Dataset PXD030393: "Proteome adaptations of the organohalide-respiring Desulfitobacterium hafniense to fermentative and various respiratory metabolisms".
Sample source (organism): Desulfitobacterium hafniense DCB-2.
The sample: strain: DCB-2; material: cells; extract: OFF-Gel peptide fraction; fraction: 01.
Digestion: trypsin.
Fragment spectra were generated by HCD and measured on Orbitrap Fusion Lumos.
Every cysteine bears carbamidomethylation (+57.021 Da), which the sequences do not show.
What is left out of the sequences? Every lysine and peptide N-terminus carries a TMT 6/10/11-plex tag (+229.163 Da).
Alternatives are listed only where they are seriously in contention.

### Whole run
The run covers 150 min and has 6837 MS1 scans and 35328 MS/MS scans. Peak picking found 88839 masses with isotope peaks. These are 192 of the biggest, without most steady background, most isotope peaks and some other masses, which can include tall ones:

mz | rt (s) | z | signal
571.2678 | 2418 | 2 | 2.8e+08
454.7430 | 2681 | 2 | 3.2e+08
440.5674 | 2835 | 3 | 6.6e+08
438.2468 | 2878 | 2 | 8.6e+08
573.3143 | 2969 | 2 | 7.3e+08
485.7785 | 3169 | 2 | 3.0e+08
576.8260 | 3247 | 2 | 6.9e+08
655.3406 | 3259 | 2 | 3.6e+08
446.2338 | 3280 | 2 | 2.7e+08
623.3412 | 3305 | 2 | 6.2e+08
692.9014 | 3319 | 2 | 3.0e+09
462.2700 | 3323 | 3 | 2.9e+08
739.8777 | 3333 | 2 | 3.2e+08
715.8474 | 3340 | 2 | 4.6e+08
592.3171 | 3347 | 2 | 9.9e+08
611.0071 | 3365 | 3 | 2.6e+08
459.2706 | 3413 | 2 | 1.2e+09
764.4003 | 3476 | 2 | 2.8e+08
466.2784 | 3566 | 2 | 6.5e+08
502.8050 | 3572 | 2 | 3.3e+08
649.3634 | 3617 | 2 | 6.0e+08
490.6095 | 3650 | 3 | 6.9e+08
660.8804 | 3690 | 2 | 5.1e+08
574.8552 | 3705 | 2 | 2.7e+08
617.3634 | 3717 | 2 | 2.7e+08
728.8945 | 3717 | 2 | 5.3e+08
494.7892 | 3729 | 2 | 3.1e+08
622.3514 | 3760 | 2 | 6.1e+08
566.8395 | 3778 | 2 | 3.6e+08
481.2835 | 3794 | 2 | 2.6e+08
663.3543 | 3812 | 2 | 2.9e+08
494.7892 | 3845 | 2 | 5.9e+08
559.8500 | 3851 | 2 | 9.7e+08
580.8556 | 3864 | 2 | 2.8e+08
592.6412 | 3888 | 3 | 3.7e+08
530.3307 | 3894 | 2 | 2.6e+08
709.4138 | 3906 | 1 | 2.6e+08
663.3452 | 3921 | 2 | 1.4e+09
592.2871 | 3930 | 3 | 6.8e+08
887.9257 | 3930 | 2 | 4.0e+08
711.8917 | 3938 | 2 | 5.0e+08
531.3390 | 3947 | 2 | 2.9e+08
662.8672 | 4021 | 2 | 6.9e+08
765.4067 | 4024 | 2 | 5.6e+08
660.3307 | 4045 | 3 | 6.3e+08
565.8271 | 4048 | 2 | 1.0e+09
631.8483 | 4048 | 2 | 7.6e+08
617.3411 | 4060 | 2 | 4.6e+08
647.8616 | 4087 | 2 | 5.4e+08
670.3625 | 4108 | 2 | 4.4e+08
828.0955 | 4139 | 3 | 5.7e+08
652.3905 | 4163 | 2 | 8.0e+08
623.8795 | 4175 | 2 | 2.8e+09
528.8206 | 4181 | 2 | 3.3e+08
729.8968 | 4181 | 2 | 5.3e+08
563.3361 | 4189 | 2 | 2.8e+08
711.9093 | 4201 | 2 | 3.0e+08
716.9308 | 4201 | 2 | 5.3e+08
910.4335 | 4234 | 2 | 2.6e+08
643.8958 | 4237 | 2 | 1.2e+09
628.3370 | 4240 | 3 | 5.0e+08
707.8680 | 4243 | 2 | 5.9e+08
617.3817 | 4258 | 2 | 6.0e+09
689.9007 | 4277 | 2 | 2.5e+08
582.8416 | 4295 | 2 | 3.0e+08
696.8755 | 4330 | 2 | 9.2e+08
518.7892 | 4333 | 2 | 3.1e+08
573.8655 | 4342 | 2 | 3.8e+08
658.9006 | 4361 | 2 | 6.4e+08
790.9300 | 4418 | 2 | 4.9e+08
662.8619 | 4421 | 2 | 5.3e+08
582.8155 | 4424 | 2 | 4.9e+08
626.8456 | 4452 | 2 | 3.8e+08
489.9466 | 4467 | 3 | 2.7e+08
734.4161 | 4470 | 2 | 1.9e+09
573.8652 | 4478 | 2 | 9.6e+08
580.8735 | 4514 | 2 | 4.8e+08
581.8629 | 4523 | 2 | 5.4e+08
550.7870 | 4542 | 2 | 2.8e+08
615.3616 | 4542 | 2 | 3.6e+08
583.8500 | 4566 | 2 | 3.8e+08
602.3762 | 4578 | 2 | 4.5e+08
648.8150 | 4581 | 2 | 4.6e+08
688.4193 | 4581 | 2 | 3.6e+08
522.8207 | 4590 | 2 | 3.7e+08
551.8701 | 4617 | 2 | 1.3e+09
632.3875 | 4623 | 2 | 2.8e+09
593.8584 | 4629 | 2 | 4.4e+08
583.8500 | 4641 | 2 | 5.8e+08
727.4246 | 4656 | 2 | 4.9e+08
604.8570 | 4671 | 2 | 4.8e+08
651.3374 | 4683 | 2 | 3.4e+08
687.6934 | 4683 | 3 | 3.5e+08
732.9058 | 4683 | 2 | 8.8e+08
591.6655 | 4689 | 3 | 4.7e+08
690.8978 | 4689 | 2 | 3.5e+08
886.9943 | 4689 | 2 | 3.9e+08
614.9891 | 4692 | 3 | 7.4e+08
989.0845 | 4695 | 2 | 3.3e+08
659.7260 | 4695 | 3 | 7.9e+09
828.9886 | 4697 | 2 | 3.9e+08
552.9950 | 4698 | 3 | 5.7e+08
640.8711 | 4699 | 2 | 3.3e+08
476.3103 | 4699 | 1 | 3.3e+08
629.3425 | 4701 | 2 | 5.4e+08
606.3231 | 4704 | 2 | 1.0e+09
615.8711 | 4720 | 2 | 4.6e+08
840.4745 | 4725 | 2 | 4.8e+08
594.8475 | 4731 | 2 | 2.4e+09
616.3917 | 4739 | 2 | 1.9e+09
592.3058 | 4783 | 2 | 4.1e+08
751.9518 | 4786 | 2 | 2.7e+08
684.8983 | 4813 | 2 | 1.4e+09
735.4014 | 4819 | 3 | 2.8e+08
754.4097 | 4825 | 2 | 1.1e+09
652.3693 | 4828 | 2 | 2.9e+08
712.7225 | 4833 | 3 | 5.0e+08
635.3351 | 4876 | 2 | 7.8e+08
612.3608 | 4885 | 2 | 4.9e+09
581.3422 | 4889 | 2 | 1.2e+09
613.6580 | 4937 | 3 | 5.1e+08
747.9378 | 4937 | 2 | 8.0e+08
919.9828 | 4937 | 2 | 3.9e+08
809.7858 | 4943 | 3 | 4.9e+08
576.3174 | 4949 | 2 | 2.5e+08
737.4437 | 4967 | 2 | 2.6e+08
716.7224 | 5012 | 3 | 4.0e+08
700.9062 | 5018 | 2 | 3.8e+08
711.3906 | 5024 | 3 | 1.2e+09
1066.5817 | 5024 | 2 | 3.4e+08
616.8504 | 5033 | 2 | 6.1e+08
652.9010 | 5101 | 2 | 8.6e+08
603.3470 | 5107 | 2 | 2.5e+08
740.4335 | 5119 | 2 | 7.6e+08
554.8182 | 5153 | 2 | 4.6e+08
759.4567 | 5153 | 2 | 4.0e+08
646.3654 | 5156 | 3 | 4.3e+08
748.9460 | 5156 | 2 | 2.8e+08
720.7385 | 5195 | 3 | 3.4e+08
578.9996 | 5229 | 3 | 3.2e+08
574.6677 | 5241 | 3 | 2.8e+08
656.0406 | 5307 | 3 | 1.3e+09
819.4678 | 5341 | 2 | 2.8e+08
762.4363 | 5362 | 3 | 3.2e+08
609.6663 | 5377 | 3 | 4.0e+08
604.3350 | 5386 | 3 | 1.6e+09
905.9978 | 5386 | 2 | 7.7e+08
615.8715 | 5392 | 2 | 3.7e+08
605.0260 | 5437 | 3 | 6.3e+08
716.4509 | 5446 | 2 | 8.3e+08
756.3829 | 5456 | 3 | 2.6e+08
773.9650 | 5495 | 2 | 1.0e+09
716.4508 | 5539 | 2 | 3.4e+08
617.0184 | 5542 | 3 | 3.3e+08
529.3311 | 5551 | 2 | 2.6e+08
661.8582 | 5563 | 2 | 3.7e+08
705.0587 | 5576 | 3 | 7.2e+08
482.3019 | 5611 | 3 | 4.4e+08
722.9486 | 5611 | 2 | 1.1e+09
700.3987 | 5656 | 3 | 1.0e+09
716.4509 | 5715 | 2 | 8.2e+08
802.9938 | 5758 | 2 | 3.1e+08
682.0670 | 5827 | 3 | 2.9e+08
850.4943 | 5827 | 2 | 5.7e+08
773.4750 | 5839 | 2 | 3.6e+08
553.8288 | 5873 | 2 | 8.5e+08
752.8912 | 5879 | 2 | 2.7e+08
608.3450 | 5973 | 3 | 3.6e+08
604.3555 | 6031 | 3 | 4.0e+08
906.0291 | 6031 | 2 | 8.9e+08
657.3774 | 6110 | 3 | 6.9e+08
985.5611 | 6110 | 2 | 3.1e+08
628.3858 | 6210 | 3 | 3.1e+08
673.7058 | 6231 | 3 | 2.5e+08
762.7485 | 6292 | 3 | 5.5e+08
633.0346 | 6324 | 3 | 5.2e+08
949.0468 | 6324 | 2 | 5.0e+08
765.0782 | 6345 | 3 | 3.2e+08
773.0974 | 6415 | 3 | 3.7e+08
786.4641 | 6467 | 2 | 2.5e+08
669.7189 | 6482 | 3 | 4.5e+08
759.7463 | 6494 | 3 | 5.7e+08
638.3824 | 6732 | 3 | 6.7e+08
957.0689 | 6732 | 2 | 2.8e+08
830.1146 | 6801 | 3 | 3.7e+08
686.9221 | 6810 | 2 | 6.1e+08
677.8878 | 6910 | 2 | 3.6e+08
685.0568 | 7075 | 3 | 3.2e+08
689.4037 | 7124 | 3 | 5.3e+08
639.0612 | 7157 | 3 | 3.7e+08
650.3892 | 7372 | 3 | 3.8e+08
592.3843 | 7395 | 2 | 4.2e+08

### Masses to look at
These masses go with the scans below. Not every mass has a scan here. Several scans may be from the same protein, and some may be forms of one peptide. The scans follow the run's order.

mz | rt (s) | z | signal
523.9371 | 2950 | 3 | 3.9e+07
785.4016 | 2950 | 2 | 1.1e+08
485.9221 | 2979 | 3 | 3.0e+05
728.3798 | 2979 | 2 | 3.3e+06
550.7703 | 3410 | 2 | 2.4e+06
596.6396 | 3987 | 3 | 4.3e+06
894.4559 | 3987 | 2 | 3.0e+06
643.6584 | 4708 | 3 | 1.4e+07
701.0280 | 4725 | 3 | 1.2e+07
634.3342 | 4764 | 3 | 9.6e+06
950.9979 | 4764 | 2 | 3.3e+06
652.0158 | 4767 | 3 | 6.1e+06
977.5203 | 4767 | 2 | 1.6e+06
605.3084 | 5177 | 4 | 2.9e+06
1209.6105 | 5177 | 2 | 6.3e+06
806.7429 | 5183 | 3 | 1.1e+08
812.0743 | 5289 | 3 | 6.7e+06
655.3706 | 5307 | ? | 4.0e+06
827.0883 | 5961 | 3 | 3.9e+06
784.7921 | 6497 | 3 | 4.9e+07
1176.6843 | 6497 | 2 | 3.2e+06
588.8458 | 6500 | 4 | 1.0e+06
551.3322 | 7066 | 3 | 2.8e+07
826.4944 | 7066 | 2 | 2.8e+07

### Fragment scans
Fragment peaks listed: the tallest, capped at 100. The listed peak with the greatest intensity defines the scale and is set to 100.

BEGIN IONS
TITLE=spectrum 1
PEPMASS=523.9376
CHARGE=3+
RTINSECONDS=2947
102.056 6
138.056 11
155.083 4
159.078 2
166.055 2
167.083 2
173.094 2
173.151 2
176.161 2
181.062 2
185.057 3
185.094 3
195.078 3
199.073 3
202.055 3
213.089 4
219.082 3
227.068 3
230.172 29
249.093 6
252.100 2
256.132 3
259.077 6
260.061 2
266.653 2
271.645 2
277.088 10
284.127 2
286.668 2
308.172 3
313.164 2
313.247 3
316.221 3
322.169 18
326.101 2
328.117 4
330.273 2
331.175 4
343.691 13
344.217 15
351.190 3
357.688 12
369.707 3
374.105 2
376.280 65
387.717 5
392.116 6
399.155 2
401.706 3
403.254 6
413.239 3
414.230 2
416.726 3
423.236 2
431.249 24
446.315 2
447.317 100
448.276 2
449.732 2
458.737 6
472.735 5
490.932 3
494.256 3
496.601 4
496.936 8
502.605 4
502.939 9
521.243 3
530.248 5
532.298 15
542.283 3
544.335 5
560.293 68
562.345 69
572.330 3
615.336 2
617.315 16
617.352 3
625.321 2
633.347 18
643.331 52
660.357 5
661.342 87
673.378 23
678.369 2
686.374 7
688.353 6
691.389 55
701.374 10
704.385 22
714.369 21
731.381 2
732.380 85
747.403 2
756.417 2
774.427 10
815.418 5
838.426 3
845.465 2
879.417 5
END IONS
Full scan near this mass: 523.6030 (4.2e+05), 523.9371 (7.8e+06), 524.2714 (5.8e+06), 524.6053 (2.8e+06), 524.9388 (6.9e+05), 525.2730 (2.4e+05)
Peak identities:
  376.280 y1+
  447.317 y2+
  562.345 y3+
  691.389 y4+
  838.426 y5+
  344.217 b1+
  431.249 b2+
  560.293 b3+
  661.342 b4+
  732.380 b5+
  879.417 b6+
  544.335 y3-H2O+
  673.378 y4-H2O+
  774.427 y5-CH4SO+
  845.465 y6-CH4SO+
  413.239 b2-H2O+
  542.283 b3-H2O+
  643.331 b4-H2O+
  714.369 b5-H2O+
  815.418 b6-CH4SO+
  316.221 a1+
  403.254 a2+
  532.298 a3+
  633.347 a4+
  704.385 a5+
  502.605 precursor-CH4SO+++
  155.083 internal TA-H2O
  173.094 internal TA
  219.082 internal AM[Oxidation]
  249.093 internal M[Oxidation]E-CO
  259.077 internal M[Oxidation]E-H2O
  277.088 internal M[Oxidation]E
  374.105 internal M[Oxidation]ED-H2O
  392.116 internal M[Oxidation]ED
  102.056 imm. E
  230.172 intact tag
Rank 1: NSETAM[Oxidation]EDAK (confident, 99%)

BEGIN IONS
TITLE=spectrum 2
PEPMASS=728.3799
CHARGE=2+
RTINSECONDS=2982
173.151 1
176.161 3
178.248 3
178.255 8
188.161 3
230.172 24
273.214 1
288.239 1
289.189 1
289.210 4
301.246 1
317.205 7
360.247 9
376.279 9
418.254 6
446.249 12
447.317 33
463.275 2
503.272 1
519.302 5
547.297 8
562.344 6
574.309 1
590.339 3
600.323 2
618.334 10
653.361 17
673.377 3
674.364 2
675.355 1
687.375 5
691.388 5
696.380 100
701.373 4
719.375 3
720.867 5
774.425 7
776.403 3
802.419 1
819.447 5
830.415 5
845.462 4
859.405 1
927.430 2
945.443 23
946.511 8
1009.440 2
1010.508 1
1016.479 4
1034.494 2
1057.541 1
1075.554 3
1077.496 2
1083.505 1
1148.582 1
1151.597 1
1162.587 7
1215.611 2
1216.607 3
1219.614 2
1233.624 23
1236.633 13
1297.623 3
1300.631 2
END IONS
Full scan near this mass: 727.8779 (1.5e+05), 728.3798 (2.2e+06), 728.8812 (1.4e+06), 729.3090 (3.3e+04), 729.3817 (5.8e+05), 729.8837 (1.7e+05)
Against scan 1, this peptide measures about 114.05 Da lighter. The peaks in common include scan 1's y1+, y2+, y3+ and y4+. Moved by the same mass: that scan's b2+ to 317.205 (b1+ here), b3+ to 446.249 (b2+ here), b4+ to 547.297 (b3+ here), b5+ to 618.334 (b4+ here).
Peak identities:
  376.279 y1+
  447.317 y2+
  562.344 y3+
  691.388 y4+
  1010.508 y7+
  317.205 b1+
  446.249 b2+
  547.297 b3+
  618.334 b4+
  1009.440 b7+
  673.377 y4-H2O+
  674.364 y4-NH3+
  774.425 y5-CH4SO+
  845.462 y6-CH4SO+
  946.511 y7-CH4SO+
  1075.554 y8-CH4SO+
  600.323 b4-H2O+
  701.373 b5-CH4SO+
  830.415 b6-CH4SO+
  945.443 b7-CH4SO+
  1016.479 b8-CH4SO+
  289.210 a1+
  418.254 a2+
  519.302 a3+
  590.339 a4+
  696.380 precursor-CH4SO++
  719.375 precursor-H2O++
  230.172 intact tag
Rank 1: SETAM[Oxidation]EDAK (confident, 99%)

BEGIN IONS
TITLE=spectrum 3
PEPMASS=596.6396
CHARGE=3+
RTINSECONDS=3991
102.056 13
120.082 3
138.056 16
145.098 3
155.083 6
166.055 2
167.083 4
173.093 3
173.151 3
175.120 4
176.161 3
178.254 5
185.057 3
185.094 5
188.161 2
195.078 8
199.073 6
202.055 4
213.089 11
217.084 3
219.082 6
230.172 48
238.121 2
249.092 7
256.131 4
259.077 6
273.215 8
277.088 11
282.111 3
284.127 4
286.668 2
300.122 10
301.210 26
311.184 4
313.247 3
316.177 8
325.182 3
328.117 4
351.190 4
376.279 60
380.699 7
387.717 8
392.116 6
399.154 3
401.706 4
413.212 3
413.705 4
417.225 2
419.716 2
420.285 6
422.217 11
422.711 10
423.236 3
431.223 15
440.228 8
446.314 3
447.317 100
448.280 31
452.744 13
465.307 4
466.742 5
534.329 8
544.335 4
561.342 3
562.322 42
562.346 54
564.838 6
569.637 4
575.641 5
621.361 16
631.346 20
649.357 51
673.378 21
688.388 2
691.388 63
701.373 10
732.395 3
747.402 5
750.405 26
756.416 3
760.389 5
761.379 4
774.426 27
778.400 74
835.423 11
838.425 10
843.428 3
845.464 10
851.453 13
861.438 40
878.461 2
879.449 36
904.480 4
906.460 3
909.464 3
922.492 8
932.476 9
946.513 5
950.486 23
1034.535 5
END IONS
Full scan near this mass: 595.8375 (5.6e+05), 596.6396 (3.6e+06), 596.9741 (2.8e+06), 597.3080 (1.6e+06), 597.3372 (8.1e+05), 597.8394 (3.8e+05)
Against scan 1, this peptide measures about 218.11 Da heavier. Shared peaks include that scan's y1+, y2+, y3+, y4+ and y5+. Shifted by that mass: scan 1's b1+ to 562.322 (b3+ here), b2+ to 649.357 (b4+ here), b3+ to 778.400 (b5+ here), b4+ to 879.449 (b6+ here), b5+ to 950.486 (b7+ here).
Peak identities:
  376.279 y1+
  447.317 y2+
  562.346 y3+
  691.388 y4+
  838.425 y5+
  419.716 y5++
  909.464 y6+
  301.210 b1+
  448.280 b2+
  562.322 b3+
  649.357 b4+
  778.400 b5+
  879.449 b6+
  950.486 b7+
  544.335 y3-H2O+
  673.378 y4-H2O+
  774.426 y5-CH4SO+
  387.717 y5-CH4SO++
  845.464 y6-CH4SO+
  946.513 y7-CH4SO+
  631.346 b4-H2O+
  760.389 b5-H2O+
  761.379 b5-NH3+
  861.438 b6-H2O+
  932.476 b7-H2O+
  273.215 a1+
  420.285 a2+
  534.329 a3+
  621.361 a4+
  750.405 a5+
  851.453 a6+
  922.492 a7+
  145.098 internal TA-CO
  155.083 internal TA-H2O
  173.093 internal TA
  199.073 internal SE-H2O
  217.084 internal SE
  219.082 internal AM[Oxidation]
  249.092 internal M[Oxidation]E-CO
  259.077 internal M[Oxidation]E-H2O
  277.088 internal M[Oxidation]E
  392.116 internal M[Oxidation]ED
  102.056 imm. E
  120.082 imm. F
  230.172 intact tag
Rank 1: AFNSETAM[Oxidation]EDAK (confident, 99%)

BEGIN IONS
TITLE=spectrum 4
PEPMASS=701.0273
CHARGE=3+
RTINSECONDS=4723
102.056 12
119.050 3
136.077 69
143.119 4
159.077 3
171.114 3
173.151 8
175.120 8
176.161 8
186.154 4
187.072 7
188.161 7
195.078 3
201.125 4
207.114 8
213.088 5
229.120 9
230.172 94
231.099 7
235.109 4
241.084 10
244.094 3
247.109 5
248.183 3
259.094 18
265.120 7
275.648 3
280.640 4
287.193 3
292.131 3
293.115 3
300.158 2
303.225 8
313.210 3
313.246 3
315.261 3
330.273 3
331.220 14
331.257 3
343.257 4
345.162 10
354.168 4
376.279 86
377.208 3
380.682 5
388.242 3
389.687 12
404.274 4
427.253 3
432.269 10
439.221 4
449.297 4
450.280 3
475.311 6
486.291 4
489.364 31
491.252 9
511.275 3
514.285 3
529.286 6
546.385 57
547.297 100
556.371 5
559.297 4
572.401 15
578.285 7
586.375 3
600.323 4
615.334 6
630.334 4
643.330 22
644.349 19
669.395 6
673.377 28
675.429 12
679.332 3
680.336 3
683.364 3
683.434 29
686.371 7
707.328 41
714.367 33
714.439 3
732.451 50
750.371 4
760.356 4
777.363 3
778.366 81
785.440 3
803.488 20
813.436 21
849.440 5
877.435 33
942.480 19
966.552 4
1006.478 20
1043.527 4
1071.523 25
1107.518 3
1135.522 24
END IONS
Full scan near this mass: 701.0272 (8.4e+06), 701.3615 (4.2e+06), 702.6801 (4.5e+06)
Peak identities:
  376.279 y1+
  489.364 y2+
  546.385 y3+
  675.429 y4+
  732.451 y5+
  803.488 y6+
  966.552 y7+
  377.208 b1+
  491.252 b2+
  578.285 b3+
  707.328 b4+
  778.366 b5+
  877.435 b6+
  1006.478 b7+
  1135.522 b8+
  714.439 y5-H2O+
  427.253 b2-CH4SO+
  514.285 b3-CH4SO+
  643.330 b4-CH4SO+
  714.367 b5-CH4SO+
  760.356 b5-H2O+
  813.436 b6-CH4SO+
  942.480 b7-CH4SO+
  1071.523 b8-CH4SO+
  679.332 a4+
  750.371 a5+
  849.440 a6+
  143.119 internal AV-CO
  159.077 internal GE-CO
  171.114 internal AV
  187.072 internal GE
  201.125 internal VE-CO
  207.114 internal YA-CO
  229.120 internal VE
  231.099 internal EE-CO
  235.109 internal YA
  241.084 internal EE-H2O
  244.094 internal GEG
  259.094 internal EE
  265.120 internal EY-CO
  292.131 internal YAG
  293.115 internal EY
  300.158 internal EAV
  102.056 imm. E
  136.077 imm. Y
  230.172 intact tag
Rank 1: M[Oxidation]NSEAVEEYAGEGLK (confident, 99%)

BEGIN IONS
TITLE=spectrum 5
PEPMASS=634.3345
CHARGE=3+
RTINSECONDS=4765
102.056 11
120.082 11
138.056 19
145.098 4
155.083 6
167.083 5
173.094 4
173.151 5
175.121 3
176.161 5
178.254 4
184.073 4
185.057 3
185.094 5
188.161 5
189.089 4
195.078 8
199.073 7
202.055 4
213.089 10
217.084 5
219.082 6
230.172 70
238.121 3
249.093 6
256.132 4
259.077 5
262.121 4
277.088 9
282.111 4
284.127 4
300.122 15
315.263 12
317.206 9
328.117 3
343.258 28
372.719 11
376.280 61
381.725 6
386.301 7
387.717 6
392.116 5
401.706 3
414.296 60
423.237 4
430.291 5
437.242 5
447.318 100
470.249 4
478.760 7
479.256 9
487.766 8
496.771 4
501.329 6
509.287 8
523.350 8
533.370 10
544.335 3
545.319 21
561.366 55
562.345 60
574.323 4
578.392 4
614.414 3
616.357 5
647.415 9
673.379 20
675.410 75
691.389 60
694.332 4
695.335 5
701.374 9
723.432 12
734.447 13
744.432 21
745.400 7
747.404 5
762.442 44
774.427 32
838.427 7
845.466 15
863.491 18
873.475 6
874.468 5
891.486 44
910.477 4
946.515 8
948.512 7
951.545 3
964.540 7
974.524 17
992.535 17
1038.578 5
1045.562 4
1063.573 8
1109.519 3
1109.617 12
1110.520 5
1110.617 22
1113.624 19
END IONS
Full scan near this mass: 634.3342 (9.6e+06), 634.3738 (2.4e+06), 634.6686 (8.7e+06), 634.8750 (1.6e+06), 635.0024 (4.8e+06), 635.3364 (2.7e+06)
Against scan 3, the neutral mass is about 113.08 Da heavier. The peaks in common include that scan's y1+, y2+, y3+, y4+ and y5+. Shifted by that mass: that scan's b1+ to 414.296 (b2+ here), b2+ to 561.366 (b3+ here), b3+ to 675.410 (b4+ here), b4+ to 762.442 (b5+ here), b5+ to 891.486 (b6+ here).
Peak identities:
  376.280 y1+
  447.318 y2+
  562.345 y3+
  691.389 y4+
  838.427 y5+
  343.258 b1+
  414.296 b2+
  561.366 b3+
  675.410 b4+
  762.442 b5+
  891.486 b6+
  992.535 b7+
  1063.573 b8+
  430.291 y2-NH3+
  544.335 y3-H2O+
  545.319 y3-NH3+
  673.379 y4-H2O+
  774.427 y5-CH4SO+
  845.466 y6-CH4SO+
  946.515 y7-CH4SO+
  744.432 b5-H2O+
  873.475 b6-H2O+
  874.468 b6-NH3+
  974.524 b7-H2O+
  1045.562 b8-H2O+
  315.263 a1+
  386.301 a2+
  533.370 a3+
  647.415 a4+
  734.447 a5+
  863.491 a6+
  964.540 a7+
  145.098 internal TA-CO
  155.083 internal TA-H2O
  173.094 internal TA
  189.089 internal SE-CO
  199.073 internal SE-H2O
  217.084 internal SE
  219.082 internal AM[Oxidation]
  249.093 internal M[Oxidation]E-CO
  259.077 internal M[Oxidation]E-H2O
  262.121 internal FN
  277.088 internal M[Oxidation]E
  392.116 internal M[Oxidation]ED
  102.056 imm. E
  120.082 imm. F
  230.172 intact tag
Rank 1: LAFNSETAM[Oxidation]EDAK (confident, 99%)

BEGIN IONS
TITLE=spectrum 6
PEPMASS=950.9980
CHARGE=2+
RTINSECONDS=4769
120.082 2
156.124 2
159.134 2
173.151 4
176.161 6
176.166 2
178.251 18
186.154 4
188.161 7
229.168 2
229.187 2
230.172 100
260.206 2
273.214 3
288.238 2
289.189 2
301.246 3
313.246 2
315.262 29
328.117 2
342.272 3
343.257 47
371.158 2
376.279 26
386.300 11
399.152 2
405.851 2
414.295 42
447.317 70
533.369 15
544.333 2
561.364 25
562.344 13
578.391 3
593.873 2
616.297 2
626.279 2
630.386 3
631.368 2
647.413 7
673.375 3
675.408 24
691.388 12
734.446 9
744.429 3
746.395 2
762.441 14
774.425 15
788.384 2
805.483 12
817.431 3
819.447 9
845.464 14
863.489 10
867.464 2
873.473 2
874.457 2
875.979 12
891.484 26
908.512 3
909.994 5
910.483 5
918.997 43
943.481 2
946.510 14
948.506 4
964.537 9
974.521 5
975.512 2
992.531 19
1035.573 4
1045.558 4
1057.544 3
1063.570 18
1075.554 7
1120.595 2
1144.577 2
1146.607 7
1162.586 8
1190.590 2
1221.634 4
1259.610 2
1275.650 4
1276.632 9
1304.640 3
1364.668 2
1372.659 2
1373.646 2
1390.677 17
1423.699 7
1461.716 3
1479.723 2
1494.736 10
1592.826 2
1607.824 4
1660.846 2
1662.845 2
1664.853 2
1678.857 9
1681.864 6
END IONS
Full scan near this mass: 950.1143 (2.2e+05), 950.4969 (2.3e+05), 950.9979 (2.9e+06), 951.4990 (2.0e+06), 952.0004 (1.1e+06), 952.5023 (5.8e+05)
Same neutral mass as scan 5, at another charge and at about the same time. The peaks in common include scan 5's b5+, b6+, b7+, b8+, y1+, y2+, y3+ and y4+.
Peak identities:
  376.279 y1+
  447.317 y2+
  562.344 y3+
  691.388 y4+
  343.257 b1+
  414.295 b2+
  561.364 b3+
  675.408 b4+
  762.441 b5+
  891.484 b6+
  992.531 b7+
  1063.570 b8+
  544.333 y3-H2O+
  673.375 y4-H2O+
  774.425 y5-CH4SO+
  845.464 y6-CH4SO+
  946.510 y7-CH4SO+
  1075.554 y8-CH4SO+
  1162.586 y9-CH4SO+
  1276.632 y10-CH4SO+
  1423.699 y11-CH4SO+
  1494.736 y12-CH4SO+
  744.429 b5-H2O+
  873.473 b6-H2O+
  874.457 b6-NH3+
  974.521 b7-H2O+
  975.512 b7-NH3+
  1045.558 b8-H2O+
  1146.607 b9-CH4SO+
  1275.650 b10-CH4SO+
  1390.677 b11-CH4SO+
  1461.716 b12-CH4SO+
  315.262 a1+
  386.300 a2+
  533.369 a3+
  647.413 a4+
  734.446 a5+
  863.489 a6+
  964.537 a7+
  1035.573 a8+
  918.997 precursor-CH4SO++
  120.082 imm. F
  230.172 intact tag
Rank 1: LAFNSETAM[Oxidation]EDAK (confident, 99%)

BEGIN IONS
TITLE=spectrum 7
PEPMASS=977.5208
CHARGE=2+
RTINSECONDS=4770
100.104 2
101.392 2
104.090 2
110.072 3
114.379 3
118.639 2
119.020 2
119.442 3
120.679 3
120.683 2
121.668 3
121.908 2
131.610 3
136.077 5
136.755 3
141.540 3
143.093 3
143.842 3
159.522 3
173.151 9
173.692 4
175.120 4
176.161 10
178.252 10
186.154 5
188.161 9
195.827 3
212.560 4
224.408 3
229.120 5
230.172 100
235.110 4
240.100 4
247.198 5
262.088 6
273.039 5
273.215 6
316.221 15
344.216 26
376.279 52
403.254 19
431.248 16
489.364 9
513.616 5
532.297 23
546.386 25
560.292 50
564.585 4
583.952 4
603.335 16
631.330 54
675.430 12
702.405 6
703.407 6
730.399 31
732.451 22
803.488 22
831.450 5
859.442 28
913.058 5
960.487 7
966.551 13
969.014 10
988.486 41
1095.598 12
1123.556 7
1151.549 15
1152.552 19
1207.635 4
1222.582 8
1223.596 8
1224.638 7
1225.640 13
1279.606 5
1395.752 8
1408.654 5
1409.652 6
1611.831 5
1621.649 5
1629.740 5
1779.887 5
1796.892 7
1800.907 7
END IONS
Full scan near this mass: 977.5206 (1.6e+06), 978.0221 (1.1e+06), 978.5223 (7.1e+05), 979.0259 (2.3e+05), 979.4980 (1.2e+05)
Against scan 4, the neutral mass is about 147.03 Da lighter. Recurring here: that scan's y1+, y2+, y3+, y4+, y5+, y6+ and y7+. Shifted by that mass: that scan's b2+ to 344.216 (b1+ here), b3+ to 431.248 (b2+ here), b4+ to 560.292 (b3+ here), b5+ to 631.330 (b4+ here), b6+ to 730.399 (b5+ here).
Peak identities:
  376.279 y1+
  489.364 y2+
  546.386 y3+
  675.430 y4+
  732.451 y5+
  803.488 y6+
  966.551 y7+
  1095.598 y8+
  1224.638 y9+
  344.216 b1+
  431.248 b2+
  560.292 b3+
  631.330 b4+
  730.399 b5+
  859.442 b6+
  988.486 b7+
  1151.549 b8+
  1222.582 b9+
  1279.606 b10+
  1408.654 b11+
  316.221 a1+
  403.254 a2+
  532.297 a3+
  603.335 a4+
  702.405 a5+
  831.450 a6+
  960.487 a7+
  1123.556 a8+
  969.014 precursor-NH3++
  229.120 internal VE
  235.110 internal YA
  136.077 imm. Y
  230.172 intact tag
  1152.552 b8+ isotope
  1223.596 b9+ isotope
  1409.652 b11+ isotope
Rank 1: NSEAVEEYAGEGLK (confident, 99%)

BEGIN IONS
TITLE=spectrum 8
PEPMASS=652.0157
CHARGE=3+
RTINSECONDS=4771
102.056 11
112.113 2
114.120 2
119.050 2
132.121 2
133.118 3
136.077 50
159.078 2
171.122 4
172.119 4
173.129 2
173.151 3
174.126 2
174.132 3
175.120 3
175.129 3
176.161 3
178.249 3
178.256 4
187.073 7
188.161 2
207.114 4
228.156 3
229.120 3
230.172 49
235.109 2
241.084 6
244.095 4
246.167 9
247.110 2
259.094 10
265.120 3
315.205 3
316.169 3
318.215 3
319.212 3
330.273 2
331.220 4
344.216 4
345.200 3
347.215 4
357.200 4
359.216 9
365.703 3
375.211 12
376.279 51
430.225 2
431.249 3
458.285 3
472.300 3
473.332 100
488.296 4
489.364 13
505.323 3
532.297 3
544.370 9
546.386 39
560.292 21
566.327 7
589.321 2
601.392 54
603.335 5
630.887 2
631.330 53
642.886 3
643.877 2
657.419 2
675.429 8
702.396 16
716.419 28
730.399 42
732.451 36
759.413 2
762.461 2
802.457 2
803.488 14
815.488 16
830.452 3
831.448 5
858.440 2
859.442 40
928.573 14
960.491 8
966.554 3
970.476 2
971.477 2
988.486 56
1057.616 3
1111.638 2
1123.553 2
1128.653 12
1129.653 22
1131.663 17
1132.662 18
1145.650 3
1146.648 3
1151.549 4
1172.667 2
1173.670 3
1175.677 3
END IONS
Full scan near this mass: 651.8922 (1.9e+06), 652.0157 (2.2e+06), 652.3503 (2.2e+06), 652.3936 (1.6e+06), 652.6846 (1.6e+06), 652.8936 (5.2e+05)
Same neutral mass as scan 7, in a different charge state and at about the same time. The peaks in common include scan 7's b8+, y1+, y2+, y3+, y4+, y5+, y6+ and y7+.
Peak identities:
  376.279 y1+
  489.364 y2+
  546.386 y3+
  675.429 y4+
  732.451 y5+
  803.488 y6+
  966.554 y7+
  344.216 b1+
  431.249 b2+
  560.292 b3+
  631.330 b4+
  730.399 b5+
  859.442 b6+
  988.486 b7+
  1151.549 b8+
  657.419 y4-H2O+
  970.476 b7-H2O+
  532.297 a3+
  603.335 a4+
  831.448 a6+
  960.491 a7+
  1123.553 a8+
  159.078 internal GE-CO
  187.073 internal GE
  207.114 internal YA-CO
  229.120 internal VE
  235.109 internal YA
  241.084 internal EE-H2O
  244.095 internal GEG
  259.094 internal EE
  102.056 imm. E
  136.077 imm. Y
  230.172 intact tag
Rank 1: NSEAVEEYAGEGLK (confident, 99%)

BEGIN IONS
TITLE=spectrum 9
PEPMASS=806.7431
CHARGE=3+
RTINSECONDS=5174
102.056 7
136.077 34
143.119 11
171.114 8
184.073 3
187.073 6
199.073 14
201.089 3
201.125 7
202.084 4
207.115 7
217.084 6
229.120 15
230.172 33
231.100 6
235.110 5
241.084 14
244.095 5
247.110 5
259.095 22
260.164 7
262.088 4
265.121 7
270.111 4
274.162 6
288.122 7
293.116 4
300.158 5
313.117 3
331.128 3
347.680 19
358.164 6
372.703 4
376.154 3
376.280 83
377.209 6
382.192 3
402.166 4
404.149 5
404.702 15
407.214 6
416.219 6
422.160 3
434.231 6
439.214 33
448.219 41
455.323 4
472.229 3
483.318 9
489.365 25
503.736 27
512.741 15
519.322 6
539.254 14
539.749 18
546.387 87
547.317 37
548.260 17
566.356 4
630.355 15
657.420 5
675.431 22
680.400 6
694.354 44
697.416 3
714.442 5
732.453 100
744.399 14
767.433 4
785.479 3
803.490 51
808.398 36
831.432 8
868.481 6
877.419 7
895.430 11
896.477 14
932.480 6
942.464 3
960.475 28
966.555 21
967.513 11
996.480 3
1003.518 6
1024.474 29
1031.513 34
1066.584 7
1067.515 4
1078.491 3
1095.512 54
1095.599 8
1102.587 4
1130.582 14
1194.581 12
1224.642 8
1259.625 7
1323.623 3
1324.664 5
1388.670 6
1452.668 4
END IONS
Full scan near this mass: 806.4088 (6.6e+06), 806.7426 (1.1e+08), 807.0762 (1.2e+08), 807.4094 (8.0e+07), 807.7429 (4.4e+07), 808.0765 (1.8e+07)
Against scan 4, the neutral mass is about 317.15 Da heavier. Recurring here: scan 4's b1+, y1+, y2+, y3+, y4+, y5+, y6+ and y7+. Shifted by that mass: that scan's b2+ to 808.398 (b5+ here), b3+ to 895.430 (b6+ here), b4+ to 1024.474 (b7+ here), b5+ to 1095.512 (b8+ here), b6+ to 1194.581 (b9+ here).
Peak identities:
  376.280 y1+
  489.365 y2+
  546.387 y3+
  675.431 y4+
  732.453 y5+
  803.490 y6+
  966.555 y7+
  1095.599 y8+
  1224.642 y9+
  377.209 b1+
  434.231 b2+
  547.317 b3+
  694.354 b4+
  808.398 b5+
  895.430 b6+
  1024.474 b7+
  1095.512 b8+
  1194.581 b9+
  1323.623 b10+
  1452.668 b11+
  657.420 y4-H2O+
  714.442 y5-H2O+
  785.479 y6-H2O+
  416.219 b2-H2O+
  483.318 b3-CH4SO+
  630.355 b4-CH4SO+
  744.399 b5-CH4SO+
  831.432 b6-CH4SO+
  877.419 b6-H2O+
  960.475 b7-CH4SO+
  1031.513 b8-CH4SO+
  1078.491 b8-NH3+
  1130.582 b9-CH4SO+
  1259.625 b10-CH4SO+
  1388.670 b11-CH4SO+
  519.322 a3+
  996.480 a7+
  1067.515 a8+
  143.119 internal GL-CO
  171.114 internal GL
  184.073 internal NS-H2O
  187.073 internal GE
  199.073 internal SE-H2O
  201.089 internal EA
  201.125 internal VE-CO
  202.084 internal NS
  207.115 internal YA-CO
  217.084 internal SE
  229.120 internal VE
  231.100 internal EE-CO
  235.110 internal YA
  241.084 internal EE-H2O
  244.095 internal GEG
  259.095 internal EE
  262.088 internal M[Oxidation]N
  265.121 internal EY-CO
  270.111 internal SEA-H2O
  288.122 internal SEA
  293.116 internal EY
  300.158 internal EAV
  313.117 internal NSE-H2O
  331.128 internal NSE
  358.164 internal VEE
  402.166 internal NSEA
  404.149 internal EEY-H2O
  422.160 internal EEY
  102.056 imm. E
  136.077 imm. Y
  230.172 intact tag
Rank 1: M[Oxidation]GLM[Oxidation]NSEAVEEYAGEGLK (confident, 99%)

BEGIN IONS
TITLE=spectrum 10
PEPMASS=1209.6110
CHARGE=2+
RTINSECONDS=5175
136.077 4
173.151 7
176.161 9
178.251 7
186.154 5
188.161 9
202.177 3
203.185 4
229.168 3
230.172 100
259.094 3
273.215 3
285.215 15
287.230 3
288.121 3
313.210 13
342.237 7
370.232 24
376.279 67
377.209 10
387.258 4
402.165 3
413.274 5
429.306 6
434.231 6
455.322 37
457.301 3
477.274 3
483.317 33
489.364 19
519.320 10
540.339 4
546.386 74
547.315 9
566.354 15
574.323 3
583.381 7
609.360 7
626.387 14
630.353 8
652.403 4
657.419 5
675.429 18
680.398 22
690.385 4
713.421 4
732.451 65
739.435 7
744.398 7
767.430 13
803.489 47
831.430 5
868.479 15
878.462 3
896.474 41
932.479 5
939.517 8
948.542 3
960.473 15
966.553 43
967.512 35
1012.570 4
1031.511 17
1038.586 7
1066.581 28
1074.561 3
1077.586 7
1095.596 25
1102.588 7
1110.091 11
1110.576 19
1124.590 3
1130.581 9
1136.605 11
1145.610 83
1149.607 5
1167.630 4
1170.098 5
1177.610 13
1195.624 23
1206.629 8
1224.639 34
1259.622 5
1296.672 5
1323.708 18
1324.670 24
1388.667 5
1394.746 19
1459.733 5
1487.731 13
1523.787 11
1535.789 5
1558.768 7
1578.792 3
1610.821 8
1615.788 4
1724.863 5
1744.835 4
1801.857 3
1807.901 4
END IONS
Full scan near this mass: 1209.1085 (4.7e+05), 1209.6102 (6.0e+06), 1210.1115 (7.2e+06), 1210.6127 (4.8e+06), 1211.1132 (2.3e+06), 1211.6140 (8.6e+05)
Same neutral mass as scan 9, in a different charge state and at about the same time. Recurring here: scan 9's y2+, y3+, y4+, y5+, y6+, y7+, y8+ and y9+.
Peak identities:
  376.279 y1+
  489.364 y2+
  546.386 y3+
  675.429 y4+
  732.451 y5+
  803.489 y6+
  966.553 y7+
  1095.596 y8+
  1224.639 y9+
  1323.708 y10+
  1394.746 y11+
  1523.787 y12+
  1610.821 y13+
  1724.863 y14+
  377.209 b1+
  434.231 b2+
  547.315 b3+
  657.419 y4-H2O+
  948.542 y7-H2O+
  1077.586 y8-H2O+
  1206.629 y9-H2O+
  1807.901 y15-CH4SO+
  370.232 b2-CH4SO+
  483.317 b3-CH4SO+
  630.353 b4-CH4SO+
  744.398 b5-CH4SO+
  831.430 b6-CH4SO+
  960.473 b7-CH4SO+
  1031.511 b8-CH4SO+
  1130.581 b9-CH4SO+
  1259.622 b10-CH4SO+
  1388.667 b11-CH4SO+
  519.320 a3+
  1177.610 precursor-CH4SO++
  288.121 internal SEA
  402.165 internal NSEA
  136.077 imm. Y
  230.172 intact tag
Rank 1: M[Oxidation]GLM[Oxidation]NSEAVEEYAGEGLK (confident, 99%)

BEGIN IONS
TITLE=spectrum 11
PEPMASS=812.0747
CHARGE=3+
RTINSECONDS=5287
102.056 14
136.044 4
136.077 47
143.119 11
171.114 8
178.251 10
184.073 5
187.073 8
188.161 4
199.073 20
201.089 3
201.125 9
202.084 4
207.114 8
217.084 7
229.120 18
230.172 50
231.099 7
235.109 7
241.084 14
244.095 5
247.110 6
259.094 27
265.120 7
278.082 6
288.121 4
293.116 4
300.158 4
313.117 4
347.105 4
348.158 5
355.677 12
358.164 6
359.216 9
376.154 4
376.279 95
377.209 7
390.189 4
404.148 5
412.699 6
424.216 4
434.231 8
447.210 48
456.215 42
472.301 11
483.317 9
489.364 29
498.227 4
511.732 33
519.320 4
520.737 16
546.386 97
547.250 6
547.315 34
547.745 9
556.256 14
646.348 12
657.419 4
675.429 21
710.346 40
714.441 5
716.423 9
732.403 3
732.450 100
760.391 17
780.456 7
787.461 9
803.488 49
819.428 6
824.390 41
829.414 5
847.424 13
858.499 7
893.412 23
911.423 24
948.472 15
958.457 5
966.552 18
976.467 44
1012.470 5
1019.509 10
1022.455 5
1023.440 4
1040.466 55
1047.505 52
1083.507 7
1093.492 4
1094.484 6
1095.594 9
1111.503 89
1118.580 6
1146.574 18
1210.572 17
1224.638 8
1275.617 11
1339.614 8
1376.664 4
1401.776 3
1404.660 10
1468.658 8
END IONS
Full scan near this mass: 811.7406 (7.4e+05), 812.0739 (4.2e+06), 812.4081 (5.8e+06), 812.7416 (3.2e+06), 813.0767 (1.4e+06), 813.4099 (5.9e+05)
Compared with scan 9, the neutral mass is about 15.99 Da heavier. Recurring here: scan 9's y2+, y3+, y4+, y5+, y6+, y7+, y8+ and y9+. Moved by the same mass: scan 9's b4+ to 710.346, b5+ to 824.390, b6+ to 911.423, b7+ to 1040.466, b8+ to 1111.503.
Peak identities:
  376.279 y1+
  489.364 y2+
  546.386 y3+
  675.429 y4+
  732.450 y5+
  803.488 y6+
  966.552 y7+
  1095.594 y8+
  1224.638 y9+
  377.209 b1+
  434.231 b2+
  547.315 b3+
  710.346 b4+
  824.390 b5+
  911.423 b6+
  1040.466 b7+
  1111.503 b8+
  1210.572 b9+
  1339.614 b10+
  1468.658 b11+
  657.419 y4-H2O+
  714.441 y5-H2O+
  483.317 b3-CH4SO+
  646.348 b4-CH4SO+
  760.391 b5-CH4SO+
  847.424 b6-CH4SO+
  893.412 b6-H2O+
  976.467 b7-CH4SO+
  1022.455 b7-H2O+
  1023.440 b7-NH3+
  1047.505 b8-CH4SO+
  1093.492 b8-H2O+
  1094.484 b8-NH3+
  1146.574 b9-CH4SO+
  1275.617 b10-CH4SO+
  1404.660 b11-CH4SO+
  519.320 a3+
  1012.470 a7+
  1083.507 a8+
  143.119 internal GL-CO
  171.114 internal GL
  184.073 internal NS-H2O
  187.073 internal GE
  199.073 internal SE-H2O
  201.089 internal EA
  201.125 internal VE-CO
  202.084 internal NS
  207.114 internal YA-CO
  217.084 internal SE
  229.120 internal VE
  231.099 internal EE-CO
  235.109 internal YA
  241.084 internal EE-H2O
  244.095 internal GEG
  259.094 internal EE
  265.120 internal EY-CO
  278.082 internal M[Dioxidation]N
  288.121 internal SEA
  293.116 internal EY
  300.158 internal EAV
  358.164 internal VEE
  102.056 imm. E
  136.077 imm. Y
  230.172 intact tag
Rank 1: M[Oxidation]GLM[Dioxidation]NSEAVEEYAGEGLK (fairly confident, 90%)

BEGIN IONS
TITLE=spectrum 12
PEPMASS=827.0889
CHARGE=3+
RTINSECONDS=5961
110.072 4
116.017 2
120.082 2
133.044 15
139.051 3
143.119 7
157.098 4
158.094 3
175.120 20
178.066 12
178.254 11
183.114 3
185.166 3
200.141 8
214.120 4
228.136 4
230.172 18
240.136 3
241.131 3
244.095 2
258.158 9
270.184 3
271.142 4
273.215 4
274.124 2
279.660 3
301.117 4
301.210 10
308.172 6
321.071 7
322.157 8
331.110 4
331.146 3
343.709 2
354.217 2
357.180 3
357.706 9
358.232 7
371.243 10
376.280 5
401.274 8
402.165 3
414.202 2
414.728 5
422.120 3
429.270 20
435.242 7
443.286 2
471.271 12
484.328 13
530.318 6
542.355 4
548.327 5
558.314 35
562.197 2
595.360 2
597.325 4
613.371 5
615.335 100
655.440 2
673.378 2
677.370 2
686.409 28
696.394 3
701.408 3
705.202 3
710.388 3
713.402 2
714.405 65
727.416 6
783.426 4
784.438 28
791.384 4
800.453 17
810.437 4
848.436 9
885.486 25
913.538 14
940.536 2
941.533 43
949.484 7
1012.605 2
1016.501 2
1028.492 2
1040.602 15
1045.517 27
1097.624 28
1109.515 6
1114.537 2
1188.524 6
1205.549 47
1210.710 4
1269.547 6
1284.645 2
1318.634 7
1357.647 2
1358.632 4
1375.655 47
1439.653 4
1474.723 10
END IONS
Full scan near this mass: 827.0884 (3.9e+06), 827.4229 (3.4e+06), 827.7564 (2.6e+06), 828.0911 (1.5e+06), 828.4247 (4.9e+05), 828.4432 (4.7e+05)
Peak identities:
  175.120 y1+
  322.157 y2+
  435.242 y3+
  548.327 y4+
  677.370 y5+
  848.436 y7+
  949.484 y8+
  1109.515 y9+
  1269.547 y10+
  1439.653 y12+
  301.210 b1+
  358.232 b2+
  429.270 b3+
  558.314 b4+
  615.335 b5+
  714.405 b6+
  941.533 b8+
  1040.602 b9+
  1097.624 b10+
  1210.710 b11+
  158.094 y1-NH3+
  258.158 y2-CH4SO+
  371.243 y3-CH4SO+
  484.328 y4-CH4SO+
  530.318 y4-H2O+
  613.371 y5-CH4SO+
  727.416 y6-CH4SO+
  784.438 y7-CH4SO+
  885.486 y8-CH4SO+
  1045.517 y9-CH4SO+
  1205.549 y10-CH4SO+
  1318.634 y11-CH4SO+
  1375.655 y12-CH4SO+
  1474.723 y13-CH4SO+
  597.325 b5-H2O+
  696.394 b6-H2O+
  810.437 b7-H2O+
  273.215 a1+
  401.274 a3+
  686.409 a6+
  913.538 a8+
  1012.605 a9+
  157.098 internal GV
  200.141 internal NI-CO
  214.120 internal VN
  228.136 internal NI
  244.095 internal NE
  270.184 internal IVG
  271.142 internal GVN
  274.124 internal IC
  301.117 internal GNE
  321.071 internal CC
  331.146 internal GIC
  357.180 internal NEL
  402.165 internal TGNE
  414.202 internal GNEL
  422.120 internal CCT
  133.044 imm. C(cam)
  230.172 intact tag
Rank 1: AGAEGVNIVGICCTGNELLM[Oxidation]R (confident, 99%)

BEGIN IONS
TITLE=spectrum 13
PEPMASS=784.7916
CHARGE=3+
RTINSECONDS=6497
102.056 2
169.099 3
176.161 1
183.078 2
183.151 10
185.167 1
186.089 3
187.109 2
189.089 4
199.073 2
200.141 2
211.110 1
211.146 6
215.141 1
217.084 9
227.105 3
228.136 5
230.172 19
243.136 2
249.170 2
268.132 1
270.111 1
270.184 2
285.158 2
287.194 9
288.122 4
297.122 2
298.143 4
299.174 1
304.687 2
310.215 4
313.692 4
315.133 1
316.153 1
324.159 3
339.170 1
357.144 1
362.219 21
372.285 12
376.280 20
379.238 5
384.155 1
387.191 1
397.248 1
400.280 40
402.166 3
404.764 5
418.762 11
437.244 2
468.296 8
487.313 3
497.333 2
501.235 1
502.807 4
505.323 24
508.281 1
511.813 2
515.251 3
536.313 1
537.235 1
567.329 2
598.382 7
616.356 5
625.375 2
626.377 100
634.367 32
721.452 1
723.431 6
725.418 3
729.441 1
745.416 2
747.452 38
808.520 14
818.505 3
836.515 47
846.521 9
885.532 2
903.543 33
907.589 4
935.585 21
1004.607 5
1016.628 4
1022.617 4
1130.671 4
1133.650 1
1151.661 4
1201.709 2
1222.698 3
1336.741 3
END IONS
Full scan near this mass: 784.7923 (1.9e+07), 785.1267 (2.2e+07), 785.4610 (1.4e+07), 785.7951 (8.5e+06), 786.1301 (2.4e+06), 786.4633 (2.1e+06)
Peak identities:
  376.280 y1+
  505.323 y2+
  634.367 y3+
  747.452 y4+
  846.521 y5+
  903.543 y6+
  1016.628 y7+
  1130.671 y8+
  1201.709 y9+
  287.194 b1+
  400.280 b2+
  497.333 b3+
  626.377 b4+
  723.431 b5+
  836.515 b6+
  935.585 b7+
  1022.617 b8+
  1151.661 b9+
  1222.698 b10+
  1336.741 b11+
  487.313 y2-H2O+
  616.356 y3-H2O+
  729.441 y4-H2O+
  885.532 y6-H2O+
  818.505 b6-H2O+
  1004.607 b8-H2O+
  1133.650 b9-H2O+
  372.285 a2+
  598.382 a4+
  808.520 a6+
  907.589 a7+
  169.099 internal VS-H2O
  183.151 internal IP-CO
  186.089 internal AN
  187.109 internal VS
  189.089 internal SE-CO
  199.073 internal SE-H2O
  200.141 internal NL-CO
  211.146 internal IP
  215.141 internal IE-CO
  217.084 internal SE
  227.105 internal PE
  228.136 internal NL
  243.136 internal IE
  270.111 internal SEA-H2O
  270.184 internal LGV
  285.158 internal NLG
  288.122 internal SEA
  297.122 internal EAN-H2O
  298.143 internal VSE-H2O
  299.174 internal ANL
  310.215 internal PIV
  315.133 internal EAN
  316.153 internal VSE
  324.159 internal PEP
  387.191 internal VSEA
  397.248 internal PIVS
  402.166 internal SEAN
  437.244 internal IPEP
  536.313 internal PEPIV
  102.056 imm. E
  230.172 intact tag
Rank 1: GIPEPIVSEANLGVIEEK (confident, 99%)

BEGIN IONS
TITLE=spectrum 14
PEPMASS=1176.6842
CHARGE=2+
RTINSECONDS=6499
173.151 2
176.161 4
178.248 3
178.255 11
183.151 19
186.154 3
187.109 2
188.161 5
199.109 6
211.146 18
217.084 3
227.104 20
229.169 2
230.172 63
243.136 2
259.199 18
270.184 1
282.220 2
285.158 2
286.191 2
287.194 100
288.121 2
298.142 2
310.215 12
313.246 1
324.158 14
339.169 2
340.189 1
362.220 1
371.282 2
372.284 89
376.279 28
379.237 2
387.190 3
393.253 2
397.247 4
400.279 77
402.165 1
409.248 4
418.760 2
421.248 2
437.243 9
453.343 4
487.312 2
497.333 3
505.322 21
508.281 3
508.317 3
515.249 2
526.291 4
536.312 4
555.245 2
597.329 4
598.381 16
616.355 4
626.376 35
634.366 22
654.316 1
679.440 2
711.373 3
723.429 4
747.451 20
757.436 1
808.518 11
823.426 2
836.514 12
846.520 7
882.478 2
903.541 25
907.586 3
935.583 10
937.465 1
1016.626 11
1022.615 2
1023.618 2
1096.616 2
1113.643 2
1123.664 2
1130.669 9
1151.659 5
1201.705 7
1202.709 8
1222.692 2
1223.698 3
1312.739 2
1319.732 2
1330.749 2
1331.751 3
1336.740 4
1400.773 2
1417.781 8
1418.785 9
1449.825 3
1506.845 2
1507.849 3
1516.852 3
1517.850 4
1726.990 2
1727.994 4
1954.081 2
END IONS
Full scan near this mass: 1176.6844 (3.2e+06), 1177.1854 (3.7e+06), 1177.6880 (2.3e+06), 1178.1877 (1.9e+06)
Same neutral mass as scan 13, in a different charge state and at about the same time. Shared peaks include that scan's y2+, y3+, y4+, y5+, y6+, y7+, y8+ and y9+.
Peak identities:
  376.279 y1+
  505.322 y2+
  634.366 y3+
  747.451 y4+
  846.520 y5+
  903.541 y6+
  1016.626 y7+
  1130.669 y8+
  1201.705 y9+
  1330.749 y10+
  1417.781 y11+
  1516.852 y12+
  1726.990 y14+
  287.194 b1+
  400.279 b2+
  497.333 b3+
  626.376 b4+
  723.429 b5+
  836.514 b6+
  935.583 b7+
  1022.615 b8+
  1151.659 b9+
  1222.692 b10+
  1336.740 b11+
  1449.825 b12+
  1506.845 b13+
  487.312 y2-H2O+
  616.355 y3-H2O+
  1113.643 y8-NH3+
  1312.739 y10-H2O+
  259.199 a1+
  372.284 a2+
  598.381 a4+
  808.518 a6+
  907.586 a7+
  1123.664 a9+
  183.151 internal IP-CO
  187.109 internal VS
  199.109 internal PE-CO
  211.146 internal IP
  217.084 internal SE
  227.104 internal PE
  243.136 internal IE
  270.184 internal LGV
  285.158 internal NLG
  288.121 internal SEA
  310.215 internal PIV
  324.158 internal PEP
  340.189 internal IPE
  387.190 internal VSEA
  397.247 internal PIVS
  402.165 internal SEAN
  437.243 internal IPEP
  526.291 internal PIVSE
  536.312 internal PEPIV
  597.329 internal PIVSEA
  230.172 intact tag
  1023.618 b8+ isotope
  1202.709 y9+ isotope
  1223.698 b10+ isotope
  1418.785 y11+ isotope
  1507.849 b13+ isotope
  1517.850 y12+ isotope
Rank 1: GIPEPIVSEANLGVIEEK (confident, 99%)

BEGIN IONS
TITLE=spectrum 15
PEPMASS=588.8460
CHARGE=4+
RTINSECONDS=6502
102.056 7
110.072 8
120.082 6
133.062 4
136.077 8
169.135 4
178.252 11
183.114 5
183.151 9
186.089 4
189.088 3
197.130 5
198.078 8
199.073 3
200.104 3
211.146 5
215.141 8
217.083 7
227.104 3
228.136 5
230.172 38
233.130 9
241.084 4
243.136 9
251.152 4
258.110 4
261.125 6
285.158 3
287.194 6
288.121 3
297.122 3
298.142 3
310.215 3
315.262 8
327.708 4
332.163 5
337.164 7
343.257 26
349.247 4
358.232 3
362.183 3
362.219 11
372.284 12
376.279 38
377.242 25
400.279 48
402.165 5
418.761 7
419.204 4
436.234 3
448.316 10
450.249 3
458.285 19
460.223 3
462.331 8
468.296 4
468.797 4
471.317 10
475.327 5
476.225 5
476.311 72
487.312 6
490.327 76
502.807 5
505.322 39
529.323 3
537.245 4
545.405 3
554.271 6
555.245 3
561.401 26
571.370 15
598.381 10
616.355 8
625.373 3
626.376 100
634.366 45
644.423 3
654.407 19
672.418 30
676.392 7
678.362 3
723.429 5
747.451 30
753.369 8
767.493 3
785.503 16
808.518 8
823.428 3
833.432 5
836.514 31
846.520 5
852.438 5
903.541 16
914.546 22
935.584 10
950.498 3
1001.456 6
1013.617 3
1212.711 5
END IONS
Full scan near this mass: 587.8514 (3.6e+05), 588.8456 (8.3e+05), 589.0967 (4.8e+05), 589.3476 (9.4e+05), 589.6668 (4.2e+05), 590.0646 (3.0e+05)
The same neutral mass as scan 14, in a different charge state and at about the same time. Recurring here: scan 14's b6+, b7+, y1+, y2+, y3+, y4+, y5+ and y6+.
Peak identities:
  376.279 y1+
  505.322 y2+
  634.366 y3+
  747.451 y4+
  846.520 y5+
  903.541 y6+
  287.194 b1+
  400.279 b2+
  626.376 b4+
  723.429 b5+
  836.514 b6+
  935.584 b7+
  487.312 y2-H2O+
  616.355 y3-H2O+
  372.284 a2+
  598.381 a4+
  808.518 a6+
  285.158 internal NLG
  288.121 internal SEA
  310.215 internal PIV
  402.165 internal SEAN
  102.056 imm. E
  230.172 intact tag
Rank 1: GIPEPIVSEANLGVIEEK (confident, 99%)

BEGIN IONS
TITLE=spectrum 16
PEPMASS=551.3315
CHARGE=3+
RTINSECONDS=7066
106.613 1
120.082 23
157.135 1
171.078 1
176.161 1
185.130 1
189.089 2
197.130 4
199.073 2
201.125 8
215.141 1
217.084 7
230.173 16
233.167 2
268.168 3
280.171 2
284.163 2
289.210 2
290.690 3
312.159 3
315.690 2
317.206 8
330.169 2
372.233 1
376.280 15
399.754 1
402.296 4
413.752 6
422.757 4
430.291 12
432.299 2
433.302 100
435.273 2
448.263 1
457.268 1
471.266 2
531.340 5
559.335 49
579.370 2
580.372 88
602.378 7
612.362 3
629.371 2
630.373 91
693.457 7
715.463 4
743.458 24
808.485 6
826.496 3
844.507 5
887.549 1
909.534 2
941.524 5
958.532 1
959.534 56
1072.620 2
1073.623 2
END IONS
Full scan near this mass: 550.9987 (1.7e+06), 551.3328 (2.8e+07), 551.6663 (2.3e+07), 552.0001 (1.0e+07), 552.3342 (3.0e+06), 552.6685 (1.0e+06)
Peak identities:
  376.280 y1+
  433.302 y2+
  580.372 y3+
  290.690 y3++
  693.457 y4+
  808.485 y5+
  909.534 y6+
  317.206 b1+
  430.291 b2+
  559.335 b3+
  630.373 b4+
  743.458 b5+
  844.507 b6+
  959.534 b7+
  1072.620 b8+
  612.362 b4-H2O+
  826.496 b6-H2O+
  941.524 b7-H2O+
  289.210 a1+
  402.296 a2+
  531.340 a3+
  602.378 a4+
  715.463 a5+
  157.135 internal AL-CO
  185.130 internal AL
  189.089 internal TD-CO
  197.130 internal LT-H2O
  199.073 internal TD-H2O
  215.141 internal LT
  217.084 internal TD
  312.159 internal LTD-H2O
  330.169 internal LTD
  120.082 imm. F
  230.173 intact tag
  1073.623 b8+ isotope
Rank 1: SIEALTDIFGK (confident, 99%)

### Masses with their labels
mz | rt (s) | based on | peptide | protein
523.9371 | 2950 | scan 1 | NSETAM[Oxidation]EDAK | Carbon monoxide dehydrogenase (B8FXA3)
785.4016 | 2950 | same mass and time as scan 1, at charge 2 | NSETAM[Oxidation]EDAK | Carbon monoxide dehydrogenase (B8FXA3)
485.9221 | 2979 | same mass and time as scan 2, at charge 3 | SETAM[Oxidation]EDAK | Carbon monoxide dehydrogenase (B8FXA3)
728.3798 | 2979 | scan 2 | SETAM[Oxidation]EDAK | Carbon monoxide dehydrogenase (B8FXA3)
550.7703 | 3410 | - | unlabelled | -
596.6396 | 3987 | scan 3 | AFNSETAM[Oxidation]EDAK | Carbon monoxide dehydrogenase (B8FXA3)
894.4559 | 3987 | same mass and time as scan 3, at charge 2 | AFNSETAM[Oxidation]EDAK | Carbon monoxide dehydrogenase (B8FXA3)
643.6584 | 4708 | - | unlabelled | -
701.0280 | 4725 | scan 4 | M[Oxidation]NSEAVEEYAGEGLK | Carbon monoxide dehydrogenase (B8FXA3)
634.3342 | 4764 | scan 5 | LAFNSETAM[Oxidation]EDAK | Carbon monoxide dehydrogenase (B8FXA3)
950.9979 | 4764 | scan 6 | LAFNSETAM[Oxidation]EDAK | Carbon monoxide dehydrogenase (B8FXA3)
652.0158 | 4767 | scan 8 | NSEAVEEYAGEGLK | Carbon monoxide dehydrogenase (B8FXA3)
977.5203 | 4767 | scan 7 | NSEAVEEYAGEGLK | Carbon monoxide dehydrogenase (B8FXA3)
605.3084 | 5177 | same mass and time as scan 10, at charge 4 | M[Oxidation]GLM[Oxidation]NSEAVEEYAGEGLK | Carbon monoxide dehydrogenase (B8FXA3)
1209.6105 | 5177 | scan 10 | M[Oxidation]GLM[Oxidation]NSEAVEEYAGEGLK | Carbon monoxide dehydrogenase (B8FXA3)
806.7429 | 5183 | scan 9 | M[Oxidation]GLM[Oxidation]NSEAVEEYAGEGLK | Carbon monoxide dehydrogenase (B8FXA3)
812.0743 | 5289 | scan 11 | M[Oxidation]GLM[Dioxidation]NSEAVEEYAGEGLK | Carbon monoxide dehydrogenase (B8FXA3)
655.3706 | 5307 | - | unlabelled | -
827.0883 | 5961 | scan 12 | AGAEGVNIVGICCTGNELLM[Oxidation]R | Carbon monoxide dehydrogenase (B8FXA3)
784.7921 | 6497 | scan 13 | GIPEPIVSEANLGVIEEK | Carbon monoxide dehydrogenase (B8FXA3)
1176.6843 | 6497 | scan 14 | GIPEPIVSEANLGVIEEK | Carbon monoxide dehydrogenase (B8FXA3)
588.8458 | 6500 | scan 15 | GIPEPIVSEANLGVIEEK | Carbon monoxide dehydrogenase (B8FXA3)
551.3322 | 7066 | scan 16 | SIEALTDIFGK | Carbon monoxide dehydrogenase (B8FXA3)
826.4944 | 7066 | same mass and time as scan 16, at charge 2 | SIEALTDIFGK | Carbon monoxide dehydrogenase (B8FXA3)

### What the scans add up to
- Scans 1, 2, 3, 4, 5, 6, 7, 8, 9, 10, 11, 12, 13, 14, 15 and 16: 10 peptides of Carbon monoxide dehydrogenase (Dhaf_2798, B8FXA3). These scans cover residues 256-273, 304-324, 385-397, 429-439 and 505-522 of its 672 residues.